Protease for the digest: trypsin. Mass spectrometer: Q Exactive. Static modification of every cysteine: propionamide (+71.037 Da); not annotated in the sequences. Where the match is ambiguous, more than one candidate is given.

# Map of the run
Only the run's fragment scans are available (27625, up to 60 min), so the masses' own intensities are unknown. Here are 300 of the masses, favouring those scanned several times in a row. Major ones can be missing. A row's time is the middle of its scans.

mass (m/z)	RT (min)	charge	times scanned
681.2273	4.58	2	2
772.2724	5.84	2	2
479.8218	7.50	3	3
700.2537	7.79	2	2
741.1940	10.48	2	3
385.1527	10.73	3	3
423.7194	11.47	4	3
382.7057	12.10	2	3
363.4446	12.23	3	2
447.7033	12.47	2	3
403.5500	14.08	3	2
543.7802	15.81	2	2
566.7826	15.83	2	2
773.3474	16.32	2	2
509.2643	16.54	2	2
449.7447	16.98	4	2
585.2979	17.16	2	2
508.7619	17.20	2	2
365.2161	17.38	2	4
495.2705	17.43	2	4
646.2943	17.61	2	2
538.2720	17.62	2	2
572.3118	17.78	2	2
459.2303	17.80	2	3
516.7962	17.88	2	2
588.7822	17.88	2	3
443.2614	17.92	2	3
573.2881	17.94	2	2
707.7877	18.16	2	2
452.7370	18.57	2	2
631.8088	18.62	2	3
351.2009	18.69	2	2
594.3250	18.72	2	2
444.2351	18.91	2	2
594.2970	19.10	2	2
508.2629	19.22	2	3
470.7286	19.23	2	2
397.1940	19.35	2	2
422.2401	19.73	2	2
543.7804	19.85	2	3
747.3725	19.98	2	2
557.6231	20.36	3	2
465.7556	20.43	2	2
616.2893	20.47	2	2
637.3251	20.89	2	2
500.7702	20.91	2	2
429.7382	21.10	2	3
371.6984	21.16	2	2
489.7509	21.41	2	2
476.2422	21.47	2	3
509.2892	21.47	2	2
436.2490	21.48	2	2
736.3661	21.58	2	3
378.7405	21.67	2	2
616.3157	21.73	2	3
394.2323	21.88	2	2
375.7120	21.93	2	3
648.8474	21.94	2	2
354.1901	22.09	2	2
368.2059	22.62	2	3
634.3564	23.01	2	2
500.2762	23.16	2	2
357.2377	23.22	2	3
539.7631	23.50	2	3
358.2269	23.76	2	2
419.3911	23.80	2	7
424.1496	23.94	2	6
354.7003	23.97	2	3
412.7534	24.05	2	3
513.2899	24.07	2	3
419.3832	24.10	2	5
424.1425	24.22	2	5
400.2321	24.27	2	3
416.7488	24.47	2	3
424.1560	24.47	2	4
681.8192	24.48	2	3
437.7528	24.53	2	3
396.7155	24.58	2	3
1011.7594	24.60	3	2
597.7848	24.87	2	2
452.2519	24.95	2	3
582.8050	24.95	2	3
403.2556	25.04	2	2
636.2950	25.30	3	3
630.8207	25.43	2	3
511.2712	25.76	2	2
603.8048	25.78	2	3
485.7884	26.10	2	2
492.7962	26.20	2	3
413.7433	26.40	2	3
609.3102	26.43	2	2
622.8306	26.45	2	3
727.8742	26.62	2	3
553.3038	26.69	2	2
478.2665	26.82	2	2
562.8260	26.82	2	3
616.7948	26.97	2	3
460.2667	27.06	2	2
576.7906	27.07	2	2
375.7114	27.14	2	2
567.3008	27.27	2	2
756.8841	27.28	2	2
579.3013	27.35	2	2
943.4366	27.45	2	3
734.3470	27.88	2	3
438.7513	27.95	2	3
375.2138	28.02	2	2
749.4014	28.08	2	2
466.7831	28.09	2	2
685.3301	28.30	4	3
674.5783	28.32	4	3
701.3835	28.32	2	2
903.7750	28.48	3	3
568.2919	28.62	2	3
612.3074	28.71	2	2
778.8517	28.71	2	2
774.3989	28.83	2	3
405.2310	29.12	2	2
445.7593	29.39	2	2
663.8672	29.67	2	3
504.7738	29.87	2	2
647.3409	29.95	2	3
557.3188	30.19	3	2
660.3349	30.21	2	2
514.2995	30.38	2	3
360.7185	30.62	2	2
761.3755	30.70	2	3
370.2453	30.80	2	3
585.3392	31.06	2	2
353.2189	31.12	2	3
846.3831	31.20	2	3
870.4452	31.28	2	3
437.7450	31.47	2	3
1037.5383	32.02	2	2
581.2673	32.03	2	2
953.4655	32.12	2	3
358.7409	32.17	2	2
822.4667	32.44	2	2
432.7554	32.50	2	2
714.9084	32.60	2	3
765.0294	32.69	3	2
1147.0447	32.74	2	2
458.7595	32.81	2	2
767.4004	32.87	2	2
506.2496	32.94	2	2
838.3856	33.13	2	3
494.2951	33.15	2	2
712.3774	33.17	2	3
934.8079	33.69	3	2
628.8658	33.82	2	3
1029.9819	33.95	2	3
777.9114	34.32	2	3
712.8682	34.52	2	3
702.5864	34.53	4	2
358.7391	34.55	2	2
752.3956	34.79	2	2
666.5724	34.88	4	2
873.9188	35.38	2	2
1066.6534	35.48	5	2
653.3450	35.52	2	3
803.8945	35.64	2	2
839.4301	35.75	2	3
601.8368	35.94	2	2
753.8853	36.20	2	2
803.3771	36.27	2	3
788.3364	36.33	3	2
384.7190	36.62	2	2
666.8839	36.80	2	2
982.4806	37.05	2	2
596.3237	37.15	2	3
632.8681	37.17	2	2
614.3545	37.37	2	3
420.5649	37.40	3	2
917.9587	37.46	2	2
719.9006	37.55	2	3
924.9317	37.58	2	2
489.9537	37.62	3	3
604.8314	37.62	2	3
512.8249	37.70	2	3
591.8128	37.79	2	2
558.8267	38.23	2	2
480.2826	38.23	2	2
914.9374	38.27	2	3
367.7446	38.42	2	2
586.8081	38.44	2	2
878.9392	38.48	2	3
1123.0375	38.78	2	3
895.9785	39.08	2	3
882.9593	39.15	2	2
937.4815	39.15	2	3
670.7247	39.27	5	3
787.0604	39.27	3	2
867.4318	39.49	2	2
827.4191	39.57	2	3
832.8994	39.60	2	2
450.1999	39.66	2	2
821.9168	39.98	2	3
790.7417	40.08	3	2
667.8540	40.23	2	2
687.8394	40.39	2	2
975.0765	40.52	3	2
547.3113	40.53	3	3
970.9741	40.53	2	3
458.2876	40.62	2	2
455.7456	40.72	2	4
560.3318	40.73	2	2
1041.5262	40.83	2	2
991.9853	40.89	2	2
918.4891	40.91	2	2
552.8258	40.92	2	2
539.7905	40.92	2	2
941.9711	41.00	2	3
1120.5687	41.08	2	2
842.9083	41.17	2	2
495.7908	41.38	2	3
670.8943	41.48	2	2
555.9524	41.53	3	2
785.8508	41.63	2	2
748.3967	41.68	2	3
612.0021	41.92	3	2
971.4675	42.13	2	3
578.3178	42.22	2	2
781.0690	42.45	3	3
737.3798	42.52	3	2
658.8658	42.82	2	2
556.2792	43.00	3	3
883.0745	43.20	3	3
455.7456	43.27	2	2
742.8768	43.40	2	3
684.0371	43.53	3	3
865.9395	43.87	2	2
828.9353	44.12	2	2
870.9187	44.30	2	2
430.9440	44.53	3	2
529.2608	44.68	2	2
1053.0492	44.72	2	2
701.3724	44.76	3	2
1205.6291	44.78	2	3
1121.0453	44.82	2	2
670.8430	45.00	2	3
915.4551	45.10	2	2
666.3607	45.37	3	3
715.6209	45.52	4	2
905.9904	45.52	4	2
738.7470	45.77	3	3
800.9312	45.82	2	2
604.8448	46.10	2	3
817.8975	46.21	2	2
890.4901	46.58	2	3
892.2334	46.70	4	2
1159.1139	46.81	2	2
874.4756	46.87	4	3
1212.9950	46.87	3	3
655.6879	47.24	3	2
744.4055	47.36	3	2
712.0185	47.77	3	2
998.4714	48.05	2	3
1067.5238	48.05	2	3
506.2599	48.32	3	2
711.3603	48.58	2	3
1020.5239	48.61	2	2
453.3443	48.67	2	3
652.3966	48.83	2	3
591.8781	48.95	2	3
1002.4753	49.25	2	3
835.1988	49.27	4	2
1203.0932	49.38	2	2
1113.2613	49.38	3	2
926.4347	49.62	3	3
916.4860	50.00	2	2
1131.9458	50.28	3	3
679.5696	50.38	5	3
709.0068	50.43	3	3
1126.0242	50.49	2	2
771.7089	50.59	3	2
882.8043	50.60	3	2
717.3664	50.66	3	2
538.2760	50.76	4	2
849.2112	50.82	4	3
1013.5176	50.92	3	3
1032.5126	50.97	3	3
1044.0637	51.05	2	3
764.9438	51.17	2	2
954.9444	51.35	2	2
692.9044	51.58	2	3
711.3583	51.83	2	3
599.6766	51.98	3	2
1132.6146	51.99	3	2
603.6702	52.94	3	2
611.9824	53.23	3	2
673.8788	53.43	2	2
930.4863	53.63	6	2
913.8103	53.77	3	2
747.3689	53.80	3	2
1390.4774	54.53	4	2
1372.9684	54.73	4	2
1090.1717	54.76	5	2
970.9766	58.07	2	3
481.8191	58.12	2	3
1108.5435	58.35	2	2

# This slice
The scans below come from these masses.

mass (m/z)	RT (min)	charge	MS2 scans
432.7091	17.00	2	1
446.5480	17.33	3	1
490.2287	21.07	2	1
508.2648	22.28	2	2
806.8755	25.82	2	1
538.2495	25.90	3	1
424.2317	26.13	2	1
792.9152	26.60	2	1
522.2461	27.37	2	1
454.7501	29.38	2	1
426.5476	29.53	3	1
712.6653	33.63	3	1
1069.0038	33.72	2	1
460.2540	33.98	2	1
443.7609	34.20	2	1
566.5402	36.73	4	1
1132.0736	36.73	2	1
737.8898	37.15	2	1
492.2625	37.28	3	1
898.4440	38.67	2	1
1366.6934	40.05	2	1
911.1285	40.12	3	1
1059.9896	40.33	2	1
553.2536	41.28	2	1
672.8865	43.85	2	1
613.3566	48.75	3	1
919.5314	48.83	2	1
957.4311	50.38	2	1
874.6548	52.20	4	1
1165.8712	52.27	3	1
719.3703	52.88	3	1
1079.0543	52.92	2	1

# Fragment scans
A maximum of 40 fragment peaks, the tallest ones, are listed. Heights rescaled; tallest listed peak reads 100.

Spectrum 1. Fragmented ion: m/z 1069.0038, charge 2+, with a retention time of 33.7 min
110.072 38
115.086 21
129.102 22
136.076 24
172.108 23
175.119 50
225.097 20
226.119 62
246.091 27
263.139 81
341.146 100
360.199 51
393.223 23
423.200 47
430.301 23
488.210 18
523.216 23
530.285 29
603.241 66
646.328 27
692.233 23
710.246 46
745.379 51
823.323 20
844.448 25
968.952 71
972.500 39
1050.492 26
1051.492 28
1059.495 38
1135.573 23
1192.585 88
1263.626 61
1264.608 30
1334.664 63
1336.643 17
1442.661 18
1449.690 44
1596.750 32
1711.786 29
Rank 1: QAPQDFDAAGYQVSQHFAR via the M+1 peak
How sure: 0.99
Other candidates: nothing close
Identified fragments:
175.119 → y1 +R
393.223 → y3 +FA
530.285 → y4 +H
745.379 → y6 +SQ
844.448 → y7 +V
972.500 → y8 +Q
1135.573 → y9 +Y
1192.585 → y10 +G
1263.626 → y11 +A
1334.664 → y12 +A
1449.690 → y13 +D
1596.750 → y14 +F
1711.786 → y15 +D
968.952 → y17(2+) +PQ
523.216 → b5-NH3
172.108 → a2
1059.495 → precursor-H2O(2+)
226.119 → internal-PQ
341.146 → internal-PQD
603.241 → internal-PQDFD
110.072 → immonium H
136.076 → immonium Y

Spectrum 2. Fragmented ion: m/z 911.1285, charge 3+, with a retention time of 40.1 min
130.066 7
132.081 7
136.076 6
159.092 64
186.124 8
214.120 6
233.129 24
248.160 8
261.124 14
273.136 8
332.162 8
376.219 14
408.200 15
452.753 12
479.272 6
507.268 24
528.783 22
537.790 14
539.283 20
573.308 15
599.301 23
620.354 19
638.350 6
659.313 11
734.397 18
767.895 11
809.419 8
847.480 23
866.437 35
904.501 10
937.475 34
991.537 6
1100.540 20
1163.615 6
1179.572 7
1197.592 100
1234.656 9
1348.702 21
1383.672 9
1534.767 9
Rank 1: NVGHVINIGSTAANWPYAGGNVYGATK
How sure: 0.99
Other candidates: nothing close
Identified fragments:
248.160 → y2 +TK
376.219 → y4 +GA
539.283 → y5 +Y
638.350 → y6 +V
809.419 → y8 +GN
866.437 → y9 +G
937.475 → y10 +A
1100.540 → y11 +Y
1197.592 → y12 +P
599.301 → y12(2+)
1383.672 → y13 +W
214.120 → b2 +NV
408.200 → b4 +GH
507.268 → b5 +V
620.354 → b6 +I
734.397 → b7 +N
847.480 → b8 +I
904.501 → b9 +G
452.753 → b9(2+)
991.537 → b10 +S
1163.615 → b12 +TA
1234.656 → b13 +A
1348.702 → b14 +N
1534.767 → b15 +W
767.895 → b15(2+)
1179.572 → y12-H2O
537.790 → b11-H2O(2+)
573.308 → b12-H2O(2+)
186.124 → a2
479.272 → a5
233.129 → internal-PY-CO
261.124 → internal-PY
332.162 → internal-PYA
136.076 → immonium Y
159.092 → immonium W

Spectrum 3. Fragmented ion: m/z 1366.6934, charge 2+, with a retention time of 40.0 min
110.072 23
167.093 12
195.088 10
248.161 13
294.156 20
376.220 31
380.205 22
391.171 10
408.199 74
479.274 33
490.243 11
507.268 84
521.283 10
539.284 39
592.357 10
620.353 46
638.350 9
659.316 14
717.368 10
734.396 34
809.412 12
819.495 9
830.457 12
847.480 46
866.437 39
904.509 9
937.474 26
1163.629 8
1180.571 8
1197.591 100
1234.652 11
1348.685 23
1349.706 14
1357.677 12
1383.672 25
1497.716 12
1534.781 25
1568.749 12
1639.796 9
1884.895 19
Rank 1: NVGHVINIGSTAANWPYAGGNVYGATK via the M+1 peak
How sure: 0.99
Other candidates: nothing close
Identified fragments:
248.161 → y2 +TK
376.220 → y4 +GA
539.284 → y5 +Y
638.350 → y6 +V
809.412 → y8 +GN
866.437 → y9 +G
937.474 → y10 +A
1197.591 → y12 +PY
1383.672 → y13 +W
1497.716 → y14 +N
1568.749 → y15 +A
1639.796 → y16 +A
1884.895 → y19 +GST
408.199 → b4
507.268 → b5 +V
620.353 → b6 +I
734.396 → b7 +N
847.480 → b8 +I
904.509 → b9 +G
1163.629 → b12 +STA
1234.652 → b13 +A
1534.781 → b15 +NW
1180.571 → y12-NH3
391.171 → b4-NH3
490.243 → b5-NH3
717.368 → b7-NH3
830.457 → b8-NH3
380.205 → a4
479.274 → a5
592.357 → a6
1357.677 → precursor-NH3(2+)
167.093 → internal-GH-CO
195.088 → internal-GH
294.156 → internal-VGH
110.072 → immonium H

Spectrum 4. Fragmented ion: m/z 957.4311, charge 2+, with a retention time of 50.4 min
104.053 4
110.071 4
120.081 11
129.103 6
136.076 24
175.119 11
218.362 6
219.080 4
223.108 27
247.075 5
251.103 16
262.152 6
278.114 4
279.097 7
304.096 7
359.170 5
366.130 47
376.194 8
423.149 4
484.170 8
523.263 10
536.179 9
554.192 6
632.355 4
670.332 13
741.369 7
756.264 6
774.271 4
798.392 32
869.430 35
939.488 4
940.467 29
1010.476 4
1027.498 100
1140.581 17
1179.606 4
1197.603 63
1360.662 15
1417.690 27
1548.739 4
Rank 1: SYDMGYGISAAGAFFNSR
How sure: 0.99
Other candidates: nothing close
Identified fragments:
175.119 → y1 +R
262.152 → y2 +S
376.194 → y3 +N
523.263 → y4 +F
670.332 → y5 +F
741.369 → y6 +A
798.392 → y7 +G
869.430 → y8 +A
940.467 → y9 +A
1027.498 → y10 +S
1140.581 → y11 +I
1197.603 → y12 +G
1360.662 → y13 +Y
1417.690 → y14 +G
1548.739 → y15 +M
251.103 → b2 +SY
366.130 → b3 +D
554.192 → b5 +MG
774.271 → b7 +YG
359.170 → y3-NH3
1010.476 → y10-NH3
536.179 → b5-H2O
756.264 → b7-H2O
223.108 → a2
219.080 → internal-DM-CO
247.075 → internal-DM
278.114 → internal-GYG
279.097 → internal-YD
304.096 → internal-DMG
104.053 → immonium M
120.081 → immonium F
136.076 → immonium Y

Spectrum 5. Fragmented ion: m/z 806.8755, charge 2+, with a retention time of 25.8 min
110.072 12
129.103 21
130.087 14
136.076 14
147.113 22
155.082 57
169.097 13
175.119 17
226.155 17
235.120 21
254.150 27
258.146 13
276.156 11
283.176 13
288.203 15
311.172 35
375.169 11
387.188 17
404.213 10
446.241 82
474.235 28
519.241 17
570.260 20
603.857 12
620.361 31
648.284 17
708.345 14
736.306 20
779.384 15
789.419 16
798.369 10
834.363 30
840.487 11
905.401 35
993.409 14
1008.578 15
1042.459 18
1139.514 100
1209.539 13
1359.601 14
Rank 1: PGVGYPHAWEDQEK
How sure: 0.99
Other candidates: nothing close
Identified fragments:
147.113 → y1 +K
276.156 → y2 +E
404.213 → y3 +Q
519.241 → y4 +D
648.284 → y5 +E
834.363 → y6 +W
905.401 → y7 +A
1042.459 → y8 +H
1139.514 → y9 +P
570.260 → y9(2+)
1359.601 → y11 +GY
155.082 → b2 +PG
254.150 → b3 +V
311.172 → b4 +G
474.235 → b5 +Y
708.345 → b7 +PH
779.384 → b8 +A
1209.539 → b11 +WED
129.103 → y1-H2O
130.087 → y1-NH3
258.146 → y2-H2O
387.188 → y3-NH3
226.155 → a3
283.176 → a4
446.241 → a5
235.120 → internal-PH
736.306 → internal-PHAWED
110.072 → immonium H
136.076 → immonium Y

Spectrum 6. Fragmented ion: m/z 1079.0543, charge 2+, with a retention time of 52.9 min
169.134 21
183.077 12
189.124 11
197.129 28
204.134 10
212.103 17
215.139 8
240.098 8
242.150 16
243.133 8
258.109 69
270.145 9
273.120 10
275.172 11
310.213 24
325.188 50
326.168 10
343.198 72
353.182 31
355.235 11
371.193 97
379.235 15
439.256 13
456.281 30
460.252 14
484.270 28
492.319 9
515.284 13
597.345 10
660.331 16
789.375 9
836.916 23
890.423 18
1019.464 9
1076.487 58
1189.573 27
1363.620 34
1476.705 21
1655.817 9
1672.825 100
Rank 1: EAGLIPVLCIGETEAENAAGK via the M+1 peak
How sure: 0.99
Other candidates: nothing close
Identified fragments:
204.134 → y2 +GK
275.172 → y3 +A
460.252 → y5 +NA
660.331 → y7 +AE
789.375 → y8 +E
890.423 → y9 +T
1019.464 → y10 +E
1076.487 → y11 +G
1189.573 → y12 +I
1363.620 → y13 +C
1476.705 → y14 +L
1672.825 → y16 +PV
836.916 → y16(2+)
258.109 → b3 +EAG
371.193 → b4 +L
183.077 → b2-H2O
240.098 → b3-H2O
353.182 → b4-H2O
343.198 → a4
169.134 → internal-PV-CO
197.129 → internal-PV
242.150 → internal-AGL
310.213 → internal-IPV
355.235 → internal-AGLI
597.345 → internal-PVLCI

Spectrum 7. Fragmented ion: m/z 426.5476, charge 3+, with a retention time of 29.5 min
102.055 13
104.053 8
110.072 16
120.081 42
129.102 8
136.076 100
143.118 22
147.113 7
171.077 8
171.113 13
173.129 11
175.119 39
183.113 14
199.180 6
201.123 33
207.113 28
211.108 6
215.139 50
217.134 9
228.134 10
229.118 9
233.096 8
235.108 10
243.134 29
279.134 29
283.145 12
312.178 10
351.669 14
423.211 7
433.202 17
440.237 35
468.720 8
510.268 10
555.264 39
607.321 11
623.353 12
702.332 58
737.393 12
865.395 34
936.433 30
Rank 1: LEVAYFDQHR
How sure: 0.99
Other candidates: nothing close
Identified fragments:
175.119 → y1 +R
312.178 → y2 +H
440.237 → y3 +Q
555.264 → y4 +D
702.332 → y5 +F
351.669 → y5(2+)
865.395 → y6 +Y
433.202 → y6(2+)
936.433 → y7 +A
468.720 → y7(2+)
243.134 → b2 +LE
423.211 → y3-NH3
215.139 → a2
143.118 → internal-VA-CO
171.113 → internal-VA
201.123 → internal-EV-CO
207.113 → internal-AY-CO
211.108 → internal-EV-H2O
229.118 → internal-EV
235.108 → internal-AY
102.055 → immonium E
110.072 → immonium H
120.081 → immonium F
136.076 → immonium Y

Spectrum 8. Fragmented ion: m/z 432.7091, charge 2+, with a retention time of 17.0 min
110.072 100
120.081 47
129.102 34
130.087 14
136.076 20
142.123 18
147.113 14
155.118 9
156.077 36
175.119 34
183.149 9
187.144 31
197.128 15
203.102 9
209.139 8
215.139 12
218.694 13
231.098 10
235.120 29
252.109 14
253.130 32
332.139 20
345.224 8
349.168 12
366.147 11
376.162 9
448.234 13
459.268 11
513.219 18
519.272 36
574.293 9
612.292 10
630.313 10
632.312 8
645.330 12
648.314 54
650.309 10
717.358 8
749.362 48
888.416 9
Rank 1: HNNFVPH
How sure: 0.98
Other candidates: nothing close
Identified fragments:
156.077 → y1 +H
253.130 → y2 +P
252.109 → b2 +HN
366.147 → b3 +N
513.219 → b4 +F
612.292 → b5 +V
235.120 → y2-H2O
376.162 → internal-NNF
110.072 → immonium H
120.081 → immonium F

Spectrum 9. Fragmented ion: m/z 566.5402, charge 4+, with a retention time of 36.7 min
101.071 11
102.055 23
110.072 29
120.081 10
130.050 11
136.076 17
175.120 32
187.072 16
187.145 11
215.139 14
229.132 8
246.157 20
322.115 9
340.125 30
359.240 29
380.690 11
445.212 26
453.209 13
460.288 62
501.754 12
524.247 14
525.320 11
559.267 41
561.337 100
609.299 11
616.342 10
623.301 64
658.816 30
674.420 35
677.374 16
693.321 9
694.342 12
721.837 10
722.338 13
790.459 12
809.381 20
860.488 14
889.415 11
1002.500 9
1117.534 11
Rank 1: SDHIAVHEIDQASGELTTLAR
How sure: 0.99
Other candidates: nothing close
Identified fragments:
175.120 → y1 +R
246.157 → y2 +A
359.240 → y3 +L
460.288 → y4 +T
561.337 → y5 +T
674.420 → y6 +L
860.488 → y8 +GE
340.125 → b3 +SDH
453.209 → b4 +I
524.247 → b5 +A
380.690 → b7(2+) +VH
889.415 → b8 +E
445.212 → b8(2+)
1002.500 → b9 +I
501.754 → b9(2+)
1117.534 → b10 +D
559.267 → b10(2+)
623.301 → b11(2+) +Q
658.816 → b12(2+) +A
229.132 → y2-NH3
322.115 → b3-H2O
693.321 → b13-H2O(2+)
721.837 → b14-H2O(2+)
187.072 → internal-GE
187.145 → internal-LT-CO
215.139 → internal-LT
101.071 → immonium Q
102.055 → immonium E
110.072 → immonium H
722.338 → b14-H2O(2+) iso1

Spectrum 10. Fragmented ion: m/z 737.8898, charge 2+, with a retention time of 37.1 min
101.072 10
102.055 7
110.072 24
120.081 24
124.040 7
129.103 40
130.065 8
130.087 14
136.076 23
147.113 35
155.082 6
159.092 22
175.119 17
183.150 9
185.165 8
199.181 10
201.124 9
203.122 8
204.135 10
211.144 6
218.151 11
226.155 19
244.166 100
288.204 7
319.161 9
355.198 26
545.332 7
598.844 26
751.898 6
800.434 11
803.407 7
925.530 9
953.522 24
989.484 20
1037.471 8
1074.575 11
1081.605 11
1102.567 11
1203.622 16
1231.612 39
Rank 1: YDLRPSAWIEPK
How sure: 0.99
Other candidates: nothing close
Identified fragments:
147.113 → y1 +K
244.166 → y2 +P
598.844 → y10(2+)
803.407 → b7
989.484 → b8 +W
1102.567 → b9 +I
1231.612 → b10 +E
129.103 → y1-H2O
130.087 → y1-NH3
226.155 → y2-H2O
355.198 → y3-H2O
1074.575 → a9
1203.622 → a10
102.055 → immonium E
136.076 → immonium Y
159.092 → immonium W

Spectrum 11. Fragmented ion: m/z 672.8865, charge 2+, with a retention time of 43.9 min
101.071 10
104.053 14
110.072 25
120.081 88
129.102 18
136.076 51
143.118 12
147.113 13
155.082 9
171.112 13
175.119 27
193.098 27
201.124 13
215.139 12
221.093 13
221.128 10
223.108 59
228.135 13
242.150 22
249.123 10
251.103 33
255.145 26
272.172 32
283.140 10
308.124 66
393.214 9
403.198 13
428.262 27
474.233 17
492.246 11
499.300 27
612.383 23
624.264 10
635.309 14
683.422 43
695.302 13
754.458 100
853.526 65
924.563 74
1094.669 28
Rank 1: SYGLAVAALAGVPR
How sure: 0.99
Other candidates: nothing close
Identified fragments:
175.119 → y1 +R
272.172 → y2 +P
428.262 → y4 +GV
499.300 → y5 +A
612.383 → y6 +L
683.422 → y7 +A
754.458 → y8 +A
853.526 → y9 +V
924.563 → y10 +A
1094.669 → y12 +GL
251.103 → b2 +SY
308.124 → b3 +G
492.246 → b5 +LA
255.145 → y2-NH3
403.198 → b4-H2O
474.233 → b5-H2O
223.108 → a2
143.118 → internal-GL-CO
171.112 → internal-GL
193.098 → internal-YG-CO
221.093 → internal-YG
228.135 → internal-AGV
242.150 → internal-GLA
136.076 → immonium Y

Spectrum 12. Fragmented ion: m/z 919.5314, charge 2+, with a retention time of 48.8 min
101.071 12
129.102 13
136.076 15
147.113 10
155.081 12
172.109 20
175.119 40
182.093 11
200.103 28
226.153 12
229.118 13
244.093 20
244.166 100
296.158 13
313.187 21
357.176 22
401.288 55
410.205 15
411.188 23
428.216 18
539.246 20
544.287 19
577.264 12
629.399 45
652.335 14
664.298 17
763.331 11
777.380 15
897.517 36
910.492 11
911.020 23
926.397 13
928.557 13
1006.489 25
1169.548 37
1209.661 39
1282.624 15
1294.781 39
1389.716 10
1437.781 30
Rank 1: TTANRPILNLDLDLLR
How sure: 0.90
Other candidates: nothing close
Identified fragments:
175.119 → y1 +R
401.288 → y3 +LL
629.399 → y5 +LD
1294.781 → y11
544.287 → b5
1209.661 → b11
1437.781 → b13 +LD
911.020 → precursor-NH3(2+)

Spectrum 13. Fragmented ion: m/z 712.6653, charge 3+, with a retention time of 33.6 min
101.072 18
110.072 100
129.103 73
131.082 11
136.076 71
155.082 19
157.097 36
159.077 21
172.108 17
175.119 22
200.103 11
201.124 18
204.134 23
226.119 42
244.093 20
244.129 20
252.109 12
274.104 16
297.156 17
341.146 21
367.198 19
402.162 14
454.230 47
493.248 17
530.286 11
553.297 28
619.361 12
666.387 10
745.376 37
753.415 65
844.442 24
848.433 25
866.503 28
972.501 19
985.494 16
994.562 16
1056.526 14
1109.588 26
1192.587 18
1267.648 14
Rank 1: QAPQDFDAAGYQVSQHFAR
How sure: 0.90
Other candidates: nothing close
Identified fragments:
175.119 → y1 +R
530.286 → y4 +HFA
745.376 → y6 +SQ
844.442 → y7 +V
972.501 → y8 +Q
1192.587 → y10 +GY
200.103 → b2 +QA
297.156 → b3 +P
101.072 → a1
172.108 → a2
341.146 → internal-PQD
110.072 → immonium H
136.076 → immonium Y
Likely co-fragmented peptide: GVSADQISIVSYGK (2+, m/z 712.38): b2 157.097, y2 204.134, b3 244.129, y3 367.198, y4 454.230, y5 553.297, y6 666.387, y7 753.415, y8 866.503, y9 994.562, y10 1109.588, y12 1267.648

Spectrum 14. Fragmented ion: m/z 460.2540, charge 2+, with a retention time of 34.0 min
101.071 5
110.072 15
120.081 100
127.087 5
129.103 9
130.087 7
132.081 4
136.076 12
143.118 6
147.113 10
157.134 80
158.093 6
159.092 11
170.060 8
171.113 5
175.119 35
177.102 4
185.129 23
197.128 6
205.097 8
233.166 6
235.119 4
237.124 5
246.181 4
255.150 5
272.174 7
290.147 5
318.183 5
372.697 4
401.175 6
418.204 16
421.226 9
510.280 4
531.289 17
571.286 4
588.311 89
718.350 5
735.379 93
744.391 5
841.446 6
Rank 1: ALFGATPSR
How sure: 0.75
Other candidates: nothing close
Identified fragments:
175.119 → y1 +R
531.289 → y5
588.311 → y6 +G
735.379 → y7 +F
185.129 → b2 +AL
158.093 → y1-NH3
571.286 → y6-NH3
718.350 → y7-NH3
157.134 → a2
177.102 → internal-FG-CO
205.097 → internal-FG
318.183 → internal-LFG
120.081 → immonium F

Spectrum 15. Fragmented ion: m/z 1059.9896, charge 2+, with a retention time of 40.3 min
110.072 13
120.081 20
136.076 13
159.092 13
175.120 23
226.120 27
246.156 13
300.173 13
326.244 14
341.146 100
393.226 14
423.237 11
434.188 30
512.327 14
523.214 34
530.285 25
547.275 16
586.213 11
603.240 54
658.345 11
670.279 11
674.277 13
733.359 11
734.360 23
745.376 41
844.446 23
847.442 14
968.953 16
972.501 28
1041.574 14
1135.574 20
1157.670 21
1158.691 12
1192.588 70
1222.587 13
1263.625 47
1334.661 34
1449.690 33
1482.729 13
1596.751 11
Relative to scan 13, this peptide measures about 17.01 Da lighter. The peaks in common include scan 13's y1, y4, y6, y7, y8 and y10.
Rank 1: (pyro)-QAPQDFDAAGYQVSQHFAR
How sure: 0.99
Other candidates: nothing close
Identified fragments:
175.120 → y1 +R
246.156 → y2 +A
393.226 → y3 +F
530.285 → y4 +H
658.345 → y5 +Q
745.376 → y6 +S
844.446 → y7 +V
972.501 → y8 +Q
1135.574 → y9 +Y
1192.588 → y10 +G
1263.625 → y11 +A
1334.661 → y12 +A
1449.690 → y13 +D
1596.751 → y14 +F
968.953 → y17(2+) +PQD
523.214 → b5
670.279 → b6 +F
226.120 → internal-PQ
341.146 → internal-PQD
603.240 → internal-PQDFD
674.277 → internal-PQDFDA
110.072 → immonium H
120.081 → immonium F
136.076 → immonium Y

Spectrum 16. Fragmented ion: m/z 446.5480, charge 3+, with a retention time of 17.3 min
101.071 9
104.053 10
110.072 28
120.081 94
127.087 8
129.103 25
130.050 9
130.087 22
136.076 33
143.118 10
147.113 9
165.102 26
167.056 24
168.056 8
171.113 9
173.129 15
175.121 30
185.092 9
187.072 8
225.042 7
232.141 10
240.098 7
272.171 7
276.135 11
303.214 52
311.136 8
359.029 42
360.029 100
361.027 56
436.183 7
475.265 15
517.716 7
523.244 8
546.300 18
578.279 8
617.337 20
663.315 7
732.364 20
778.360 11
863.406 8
Rank 1: FQQAMDAAGDKR
How sure: 0.99
Other candidates: nothing close
Identified fragments:
175.121 → y1 +R
303.214 → y2 +K
475.265 → y4 +GD
546.300 → y5 +A
617.337 → y6 +A
732.364 → y7 +D
863.406 → y8 +M
276.135 → b2 +FQ
523.244 → y10-NH3(2+)
101.071 → immonium Q
104.053 → immonium M
120.081 → immonium F

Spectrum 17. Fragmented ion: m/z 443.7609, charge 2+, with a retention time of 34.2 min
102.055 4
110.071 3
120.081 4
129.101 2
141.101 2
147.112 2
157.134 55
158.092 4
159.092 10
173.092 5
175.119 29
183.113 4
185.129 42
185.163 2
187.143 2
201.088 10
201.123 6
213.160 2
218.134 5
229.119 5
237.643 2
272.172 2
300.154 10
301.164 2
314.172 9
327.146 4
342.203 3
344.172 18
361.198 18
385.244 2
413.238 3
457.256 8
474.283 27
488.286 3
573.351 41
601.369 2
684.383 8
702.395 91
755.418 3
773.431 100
Rank 1: IAEVLWR
How sure: 0.99
Other candidates: nothing close
Identified fragments:
175.119 → y1 +R
361.198 → y2 +W
474.283 → y3 +L
573.351 → y4 +V
702.395 → y5 +E
773.431 → y6 +A
185.129 → b2 +IA
314.172 → b3 +E
413.238 → b4 +V
158.092 → y1-NH3
344.172 → y2-NH3
457.256 → y3-NH3
684.383 → y5-H2O
755.418 → y6-H2O
157.134 → a2
385.244 → a4
173.092 → internal-AE-CO
201.088 → internal-AE
201.123 → internal-EV-CO
213.160 → internal-VL
229.119 → internal-EV
300.154 → internal-AEV
342.203 → internal-EVL
102.055 → immonium E
159.092 → immonium W

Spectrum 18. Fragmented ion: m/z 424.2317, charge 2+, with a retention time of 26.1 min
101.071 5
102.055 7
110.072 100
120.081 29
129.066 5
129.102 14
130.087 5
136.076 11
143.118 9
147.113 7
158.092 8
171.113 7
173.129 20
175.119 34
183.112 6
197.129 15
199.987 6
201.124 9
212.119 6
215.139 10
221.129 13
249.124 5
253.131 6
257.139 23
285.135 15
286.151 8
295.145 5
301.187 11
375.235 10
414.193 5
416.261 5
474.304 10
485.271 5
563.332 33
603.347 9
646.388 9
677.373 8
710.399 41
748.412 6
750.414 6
Rank 1: no peptide assigned

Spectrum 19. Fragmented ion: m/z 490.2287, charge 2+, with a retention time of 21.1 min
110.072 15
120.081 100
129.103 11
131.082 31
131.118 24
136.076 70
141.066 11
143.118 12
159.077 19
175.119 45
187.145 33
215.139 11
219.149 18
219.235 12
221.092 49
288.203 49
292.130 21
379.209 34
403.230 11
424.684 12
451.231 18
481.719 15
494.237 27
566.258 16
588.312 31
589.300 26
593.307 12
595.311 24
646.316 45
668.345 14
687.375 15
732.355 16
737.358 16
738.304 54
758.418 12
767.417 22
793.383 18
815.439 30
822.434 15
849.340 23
Rank 1: LQGDDFER
How sure: 0.98
Other candidates: nothing close
Identified fragments:
175.119 → y1 +R
451.231 → y3 +FE
566.258 → y4 +D
738.304 → y6 +GD
849.340 → y7-NH3
424.684 → y7-H2O(2+)
481.719 → precursor-NH3(2+)
120.081 → immonium F

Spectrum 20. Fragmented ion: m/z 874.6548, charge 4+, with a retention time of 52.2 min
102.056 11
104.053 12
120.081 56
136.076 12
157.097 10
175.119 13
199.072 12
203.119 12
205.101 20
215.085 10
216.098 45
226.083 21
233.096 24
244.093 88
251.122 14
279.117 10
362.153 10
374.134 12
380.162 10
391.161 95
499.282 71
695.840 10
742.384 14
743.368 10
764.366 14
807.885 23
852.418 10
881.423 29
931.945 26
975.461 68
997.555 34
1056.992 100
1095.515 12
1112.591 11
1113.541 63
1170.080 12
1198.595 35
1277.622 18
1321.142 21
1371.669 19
Rank 1: NEFMTMTSGTGLLYSTFSHYDDVRPGEVGQR
How sure: 0.99
Other candidates: nothing close
Identified fragments:
175.119 → y1 +R
742.384 → y7
997.555 → y9 +VR
499.282 → y9(2+)
1112.591 → y10 +D
695.840 → y12(2+) +YD
764.366 → y13(2+) +H
807.885 → y14(2+) +S
881.423 → y15(2+) +F
931.945 → y16(2+) +T
975.461 → y17(2+) +S
1056.992 → y18(2+) +Y
1113.541 → y19(2+) +L
1170.080 → y20(2+) +L
1198.595 → y21(2+) +G
1277.622 → y23(2+) +GT
1321.142 → y24(2+) +S
1371.669 → y25(2+) +T
244.093 → b2 +NE
391.161 → b3 +F
226.083 → b2-H2O
374.134 → b3-NH3
216.098 → a2
157.097 → internal-VG
205.101 → internal-MT-CO
215.085 → internal-MT-H2O
233.096 → internal-MT
251.122 → internal-FM-CO
279.117 → internal-FM
362.153 → internal-FMT-H2O
380.162 → internal-FMT
102.056 → immonium E
104.053 → immonium M
120.081 → immonium F
136.076 → immonium Y

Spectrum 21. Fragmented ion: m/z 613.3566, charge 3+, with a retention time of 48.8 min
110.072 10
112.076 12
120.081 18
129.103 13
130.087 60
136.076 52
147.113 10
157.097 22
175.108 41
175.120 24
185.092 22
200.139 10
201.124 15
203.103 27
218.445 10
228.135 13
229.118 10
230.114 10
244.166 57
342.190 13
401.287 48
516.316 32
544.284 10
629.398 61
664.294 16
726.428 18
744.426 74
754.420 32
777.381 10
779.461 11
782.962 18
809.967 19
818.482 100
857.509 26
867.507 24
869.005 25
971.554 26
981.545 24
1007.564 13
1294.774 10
The same neutral mass as scan 12, in a different charge state and at about the same time. Shared peaks include scan 12's b5, y1, y3, y5 and y11.
Rank 1: TTANRPILNLDLDLLR
How sure: 0.99
Other candidates: nothing close
Identified fragments:
175.120 → y1 +R
401.287 → y3 +LL
516.316 → y4 +D
629.398 → y5 +L
744.426 → y6 +D
857.509 → y7 +L
971.554 → y8 +N
1294.774 → y11 +PIL
782.962 → y13(2+) +NR
818.482 → y14(2+) +A
869.005 → y15(2+) +T
203.103 → b2 +TT
544.284 → b5 +ANR
754.420 → b7 +PI
867.507 → b8 +L
981.545 → b9 +N
809.967 → y14-NH3(2+)
185.092 → b2-H2O
175.108 → a2
726.428 → a7
200.139 → internal-LN-CO
201.124 → internal-LD-CO
228.135 → internal-LN
229.118 → internal-LD
342.190 → internal-ANR

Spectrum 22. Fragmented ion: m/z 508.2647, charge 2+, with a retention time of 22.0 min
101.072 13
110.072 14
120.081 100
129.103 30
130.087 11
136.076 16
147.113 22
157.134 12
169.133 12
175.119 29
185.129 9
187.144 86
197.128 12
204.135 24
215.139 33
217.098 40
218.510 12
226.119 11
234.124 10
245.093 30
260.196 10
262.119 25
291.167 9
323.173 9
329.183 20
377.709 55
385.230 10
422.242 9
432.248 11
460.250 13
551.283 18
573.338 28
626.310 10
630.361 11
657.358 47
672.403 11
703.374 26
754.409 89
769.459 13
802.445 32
Rank 1: FNPPQVEGK
How sure: 0.99
Other candidates: nothing close
Identified fragments:
147.113 → y1 +K
204.135 → y2 +G
432.248 → y4 +VE
657.358 → y6 +PQ
329.183 → y6(2+)
754.409 → y7 +P
377.709 → y7(2+)
262.119 → b2 +FN
129.103 → y1-H2O
130.087 → y1-NH3
245.093 → b2-NH3
234.124 → a2
226.119 → internal-PQ
323.173 → internal-PPQ
422.242 → internal-PPQV
551.283 → internal-PPQVE
101.072 → immonium Q
120.081 → immonium F

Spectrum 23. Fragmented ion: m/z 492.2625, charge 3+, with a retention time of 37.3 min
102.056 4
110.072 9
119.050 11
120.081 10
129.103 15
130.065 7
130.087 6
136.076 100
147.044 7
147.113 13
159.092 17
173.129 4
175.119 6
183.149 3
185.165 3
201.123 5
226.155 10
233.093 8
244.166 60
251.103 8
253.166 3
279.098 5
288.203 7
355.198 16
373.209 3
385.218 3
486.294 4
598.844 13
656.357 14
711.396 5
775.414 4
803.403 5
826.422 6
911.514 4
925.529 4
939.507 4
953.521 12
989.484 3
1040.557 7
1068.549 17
Same neutral mass as scan 10, in a different charge state and at about the same time. Recurring here: scan 10's b7, b8, y1, y2 and y10(2+).
Rank 1: YDLRPSAWIEPK
How sure: 0.99
Other candidates: nothing close
Identified fragments:
147.113 → y1 +K
244.166 → y2 +P
373.209 → y3 +E
486.294 → y4 +I
598.844 → y10(2+)
656.357 → y11(2+) +D
279.098 → b2 +YD
803.403 → b7
989.484 → b8 +W
129.103 → y1-H2O
130.087 → y1-NH3
226.155 → y2-H2O
355.198 → y3-H2O
251.103 → a2
775.414 → a7
385.218 → internal-DLR
102.056 → immonium E
136.076 → immonium Y
159.092 → immonium W

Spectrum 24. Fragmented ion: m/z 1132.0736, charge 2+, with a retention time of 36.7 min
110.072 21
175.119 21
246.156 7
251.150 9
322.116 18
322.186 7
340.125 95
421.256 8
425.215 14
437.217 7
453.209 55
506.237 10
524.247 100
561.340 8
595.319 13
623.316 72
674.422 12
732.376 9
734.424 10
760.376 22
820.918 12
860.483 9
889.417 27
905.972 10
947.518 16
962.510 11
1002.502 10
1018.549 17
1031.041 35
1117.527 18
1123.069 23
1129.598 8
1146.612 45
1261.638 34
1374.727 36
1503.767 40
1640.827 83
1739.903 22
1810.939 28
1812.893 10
The same neutral mass as scan 9, at another charge and at about the same time. Shared peaks include scan 9's b8, b9, b10, y1, y2, y5, y6 and y8.
Rank 1: SDHIAVHEIDQASGELTTLAR
How sure: 0.99
Other candidates: nothing close
Identified fragments:
175.119 → y1 +R
246.156 → y2 +A
561.340 → y5 +TTL
674.422 → y6 +L
860.483 → y8 +GE
947.518 → y9 +S
1018.549 → y10 +A
1146.612 → y11 +Q
1261.638 → y12 +D
1374.727 → y13 +I
1503.767 → y14 +E
1640.827 → y15 +H
820.918 → y15(2+)
1739.903 → y16 +V
1810.939 → y17 +A
905.972 → y17(2+)
962.510 → y18(2+) +I
1031.041 → y19(2+) +H
340.125 → b3 +SDH
453.209 → b4 +I
524.247 → b5 +A
623.316 → b6 +V
760.376 → b7 +H
889.417 → b8 +E
1002.502 → b9 +I
1117.527 → b10 +D
322.116 → b3-H2O
506.237 → b5-H2O
425.215 → a4
595.319 → a6
732.376 → a7
1123.069 → precursor-H2O(2+)
251.150 → internal-HI
322.186 → internal-HIA
421.256 → internal-HIAV
437.217 → internal-DHIA
110.072 → immonium H

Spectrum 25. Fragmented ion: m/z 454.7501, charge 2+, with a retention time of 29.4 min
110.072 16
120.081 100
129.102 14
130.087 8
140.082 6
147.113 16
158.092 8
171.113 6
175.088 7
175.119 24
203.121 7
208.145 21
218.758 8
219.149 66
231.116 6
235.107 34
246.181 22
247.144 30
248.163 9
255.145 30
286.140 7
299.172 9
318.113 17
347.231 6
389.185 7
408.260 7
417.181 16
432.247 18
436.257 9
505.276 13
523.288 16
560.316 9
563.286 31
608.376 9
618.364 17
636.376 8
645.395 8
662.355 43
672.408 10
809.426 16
Rank 1: VFVMGEVK
How sure: 0.99
Other candidates: nothing close
Identified fragments:
147.113 → y1 +K
246.181 → y2 +V
432.247 → y4 +GE
563.286 → y5 +M
662.355 → y6 +V
809.426 → y7 +F
247.144 → b2 +VF
129.102 → y1-H2O
130.087 → y1-NH3
219.149 → a2
203.121 → internal-VM-CO
231.116 → internal-VM
286.140 → internal-GEV
318.113 → internal-MGE
417.181 → internal-VMGE
120.081 → immonium F

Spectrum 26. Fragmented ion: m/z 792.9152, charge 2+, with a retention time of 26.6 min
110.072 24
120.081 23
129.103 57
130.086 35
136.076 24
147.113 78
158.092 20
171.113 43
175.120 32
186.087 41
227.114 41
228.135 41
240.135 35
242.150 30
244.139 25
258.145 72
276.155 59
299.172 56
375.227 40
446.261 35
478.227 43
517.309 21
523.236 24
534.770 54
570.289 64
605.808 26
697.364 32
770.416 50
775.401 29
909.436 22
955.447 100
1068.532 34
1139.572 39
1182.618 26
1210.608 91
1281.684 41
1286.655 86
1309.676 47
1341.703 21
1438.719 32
Rank 1: NALPAGYQPAQVAER
How sure: 0.85
Other candidates: KEAENPKNDALVEK - 0.05
More than one sequence is compatible with the scan.
Identified fragments for the first candidate:
175.120 → y1 +R
770.416 → y7
1286.655 → y12
186.087 → b2 +NA
299.172 → b3 +L
158.092 → a2
136.076 → immonium Y

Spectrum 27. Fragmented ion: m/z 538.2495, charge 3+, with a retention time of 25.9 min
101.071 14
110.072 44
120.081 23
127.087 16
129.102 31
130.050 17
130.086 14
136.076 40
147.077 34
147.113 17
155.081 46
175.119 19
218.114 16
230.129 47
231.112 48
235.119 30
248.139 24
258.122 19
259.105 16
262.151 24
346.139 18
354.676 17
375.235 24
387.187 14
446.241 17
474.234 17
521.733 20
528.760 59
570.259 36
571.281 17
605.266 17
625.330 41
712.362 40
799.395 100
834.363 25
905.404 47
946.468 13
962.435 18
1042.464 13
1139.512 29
The same neutral mass as scan 5, at another charge and at about the same time. Shared peaks include that scan's b2, b5, y1, y6, y7, y8, y9 and y9(2+).
Rank 1: PGVGYPHAWEDQEK
How sure: 0.99
Other candidates: nothing close
Identified fragments:
147.113 → y1 +K
834.363 → y6
905.404 → y7 +A
1042.464 → y8 +H
521.733 → y8(2+)
1139.512 → y9 +P
570.259 → y9(2+)
155.081 → b2 +PG
474.234 → b5 +VGY
354.676 → b7(2+) +PH
605.266 → b11(2+)
129.102 → y1-H2O
130.086 → y1-NH3
387.187 → y3-NH3
127.087 → a2
446.241 → a5
101.071 → immonium Q
110.072 → immonium H
136.076 → immonium Y

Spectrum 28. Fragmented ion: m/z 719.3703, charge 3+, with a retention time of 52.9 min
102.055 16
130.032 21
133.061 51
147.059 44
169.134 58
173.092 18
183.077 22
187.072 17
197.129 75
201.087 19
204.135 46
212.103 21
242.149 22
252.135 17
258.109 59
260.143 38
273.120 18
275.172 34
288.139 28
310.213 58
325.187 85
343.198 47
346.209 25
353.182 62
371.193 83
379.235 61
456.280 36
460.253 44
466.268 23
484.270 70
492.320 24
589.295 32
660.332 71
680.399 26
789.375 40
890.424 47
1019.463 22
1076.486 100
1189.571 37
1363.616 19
Rank 1: EAGLIPVLCIGETEAENAAGK
How sure: 0.99
Other candidates: nothing close
Identified fragments:
204.135 → y2 +GK
275.172 → y3 +A
346.209 → y4 +A
460.253 → y5 +N
589.295 → y6 +E
660.332 → y7 +A
789.375 → y8 +E
890.424 → y9 +T
1019.463 → y10 +E
1076.486 → y11 +G
1189.571 → y12 +I
1363.616 → y13 +C
201.087 → b2 +EA
258.109 → b3 +G
371.193 → b4 +L
680.399 → b7 +IPV
183.077 → b2-H2O
353.182 → b4-H2O
466.268 → b5-H2O
102.055 → a1
173.092 → a2
343.198 → a4
169.134 → internal-PV-CO
187.072 → internal-GE
197.129 → internal-PV
242.149 → internal-AGL
260.143 → internal-LC-CO
288.139 → internal-LC
310.213 → internal-IPV

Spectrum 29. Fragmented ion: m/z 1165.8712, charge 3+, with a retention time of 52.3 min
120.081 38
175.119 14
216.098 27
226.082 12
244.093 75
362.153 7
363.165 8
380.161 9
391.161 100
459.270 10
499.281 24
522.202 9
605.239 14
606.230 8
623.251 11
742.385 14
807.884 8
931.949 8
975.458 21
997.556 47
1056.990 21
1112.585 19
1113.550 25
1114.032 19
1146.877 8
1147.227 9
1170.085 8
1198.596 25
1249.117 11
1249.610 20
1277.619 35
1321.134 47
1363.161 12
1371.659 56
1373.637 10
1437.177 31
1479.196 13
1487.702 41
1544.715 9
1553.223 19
The same neutral mass as scan 20, in a different charge state and at about the same time. Recurring here: scan 20's y16(2+), y17(2+), y18(2+), y20(2+), y21(2+), y23(2+), y24(2+) and y25(2+).
Rank 1: NEFMTMTSGTGLLYSTFSHYDDVRPGEVGQR
How sure: 0.99
Other candidates: nothing close
Identified fragments:
175.119 → y1 +R
459.270 → y4 +VGQ
742.385 → y7 +PGE
997.556 → y9 +VR
499.281 → y9(2+)
1112.585 → y10 +D
807.884 → y14(2+)
931.949 → y16(2+) +TF
975.458 → y17(2+) +S
1056.990 → y18(2+) +Y
1170.085 → y20(2+) +LL
1198.596 → y21(2+) +G
1249.117 → y22(2+) +T
1277.619 → y23(2+) +G
1321.134 → y24(2+) +S
1371.659 → y25(2+) +T
1437.177 → y26(2+) +M
1487.702 → y27(2+) +T
1553.223 → y28(2+) +M
244.093 → b2 +NE
391.161 → b3 +F
522.202 → b4 +M
623.251 → b5 +T
1373.637 → y12-NH3
1363.161 → y25-NH3(2+)
1479.196 → y27-NH3(2+)
1544.715 → y28-NH3(2+)
226.082 → b2-H2O
605.239 → b5-H2O
606.230 → b5-NH3
216.098 → a2
363.165 → a3
362.153 → internal-FMT-H2O
380.161 → internal-FMT
120.081 → immonium F
1249.610 → y22(2+) iso1

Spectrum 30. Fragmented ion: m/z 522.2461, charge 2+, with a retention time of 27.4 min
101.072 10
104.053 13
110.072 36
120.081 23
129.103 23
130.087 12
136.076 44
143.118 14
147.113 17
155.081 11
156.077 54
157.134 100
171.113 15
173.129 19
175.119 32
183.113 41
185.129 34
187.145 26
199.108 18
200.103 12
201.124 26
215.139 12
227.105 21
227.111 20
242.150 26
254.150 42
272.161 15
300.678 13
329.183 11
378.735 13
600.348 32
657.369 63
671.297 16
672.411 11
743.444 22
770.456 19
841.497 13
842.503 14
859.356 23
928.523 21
Rank 1: ALGMSDELAH
How sure: 0.99
Other candidates: nothing close
Identified fragments:
156.077 → y1 +H
227.111 → y2 +A
671.297 → y6
859.356 → y8 +GM
185.129 → b2 +AL
242.150 → b3 +G
157.134 → a2
104.053 → immonium M
110.072 → immonium H

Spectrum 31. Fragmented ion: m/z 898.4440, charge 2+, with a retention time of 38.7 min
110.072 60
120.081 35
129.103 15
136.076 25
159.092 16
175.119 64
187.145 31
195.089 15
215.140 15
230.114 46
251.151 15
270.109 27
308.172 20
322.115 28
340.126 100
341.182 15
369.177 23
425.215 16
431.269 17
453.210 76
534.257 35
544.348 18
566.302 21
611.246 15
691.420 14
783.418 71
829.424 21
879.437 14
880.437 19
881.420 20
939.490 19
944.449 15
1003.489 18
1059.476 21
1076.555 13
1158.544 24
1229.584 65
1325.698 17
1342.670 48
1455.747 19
Rank 1: DSHLIAVDDLYGGTYR via the M+1 peak
How sure: 0.99
Other candidates: nothing close
Identified fragments:
175.119 → y1 +R
829.424 → y7
944.449 → y8 +D
1059.476 → y9 +D
1158.544 → y10 +V
1229.584 → y11 +A
1342.670 → y12 +I
1455.747 → y13 +L
340.126 → b3 +DSH
453.210 → b4 +L
322.115 → b3-H2O
425.215 → a4
251.151 → internal-HL
110.072 → immonium H
136.076 → immonium Y

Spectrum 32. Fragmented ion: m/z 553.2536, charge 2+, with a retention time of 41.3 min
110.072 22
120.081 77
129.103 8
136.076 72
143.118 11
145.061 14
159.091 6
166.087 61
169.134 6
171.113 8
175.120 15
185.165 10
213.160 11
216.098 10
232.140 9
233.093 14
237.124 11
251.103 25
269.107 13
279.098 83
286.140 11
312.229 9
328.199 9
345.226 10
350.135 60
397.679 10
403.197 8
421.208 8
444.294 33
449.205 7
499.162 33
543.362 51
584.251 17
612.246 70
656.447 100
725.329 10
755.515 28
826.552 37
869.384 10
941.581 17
Rank 1: HMDDIISGAF
How sure: 0.99
Other candidates: nothing close
Identified fragments:
166.087 → y1 +F
237.124 → y2 +A
269.107 → b2 +HM
499.162 → b4 +DD
612.246 → b5 +I
725.329 → b6 +I
869.384 → b8 +SG
397.679 → b7-H2O(2+)
584.251 → a5
216.098 → internal-SGA
110.072 → immonium H
120.081 → immonium F

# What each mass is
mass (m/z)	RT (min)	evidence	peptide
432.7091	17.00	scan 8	HNNFVPH
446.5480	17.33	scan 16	FQQAMDAAGDKR
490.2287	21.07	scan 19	LQGDDFER
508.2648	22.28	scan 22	FNPPQVEGK
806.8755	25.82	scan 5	PGVGYPHAWEDQEK
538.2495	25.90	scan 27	PGVGYPHAWEDQEK
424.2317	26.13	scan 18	unlabelled
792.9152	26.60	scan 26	NALPAGYQPAQVAER
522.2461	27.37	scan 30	ALGMSDELAH
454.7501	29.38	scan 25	VFVMGEVK
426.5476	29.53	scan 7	LEVAYFDQHR
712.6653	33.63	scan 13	QAPQDFDAAGYQVSQHFAR
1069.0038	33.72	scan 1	QAPQDFDAAGYQVSQHFAR via the M+1 peak
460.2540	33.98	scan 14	ALFGATPSR (uncertain)
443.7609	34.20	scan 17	IAEVLWR
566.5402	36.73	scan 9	SDHIAVHEIDQASGELTTLAR
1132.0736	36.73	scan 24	SDHIAVHEIDQASGELTTLAR
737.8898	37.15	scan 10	YDLRPSAWIEPK
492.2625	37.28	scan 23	YDLRPSAWIEPK
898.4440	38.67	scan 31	DSHLIAVDDLYGGTYR via the M+1 peak
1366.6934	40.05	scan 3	NVGHVINIGSTAANWPYAGGNVYGATK via the M+1 peak
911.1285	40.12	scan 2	NVGHVINIGSTAANWPYAGGNVYGATK
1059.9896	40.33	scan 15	(pyro)-QAPQDFDAAGYQVSQHFAR
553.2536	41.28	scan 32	HMDDIISGAF
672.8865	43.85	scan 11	SYGLAVAALAGVPR
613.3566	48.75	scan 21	TTANRPILNLDLDLLR
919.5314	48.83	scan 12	TTANRPILNLDLDLLR
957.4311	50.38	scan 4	SYDMGYGISAAGAFFNSR
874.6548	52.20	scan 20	NEFMTMTSGTGLLYSTFSHYDDVRPGEVGQR
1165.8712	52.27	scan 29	NEFMTMTSGTGLLYSTFSHYDDVRPGEVGQR
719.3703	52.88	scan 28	EAGLIPVLCIGETEAENAAGK
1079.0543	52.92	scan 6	EAGLIPVLCIGETEAENAAGK via the M+1 peak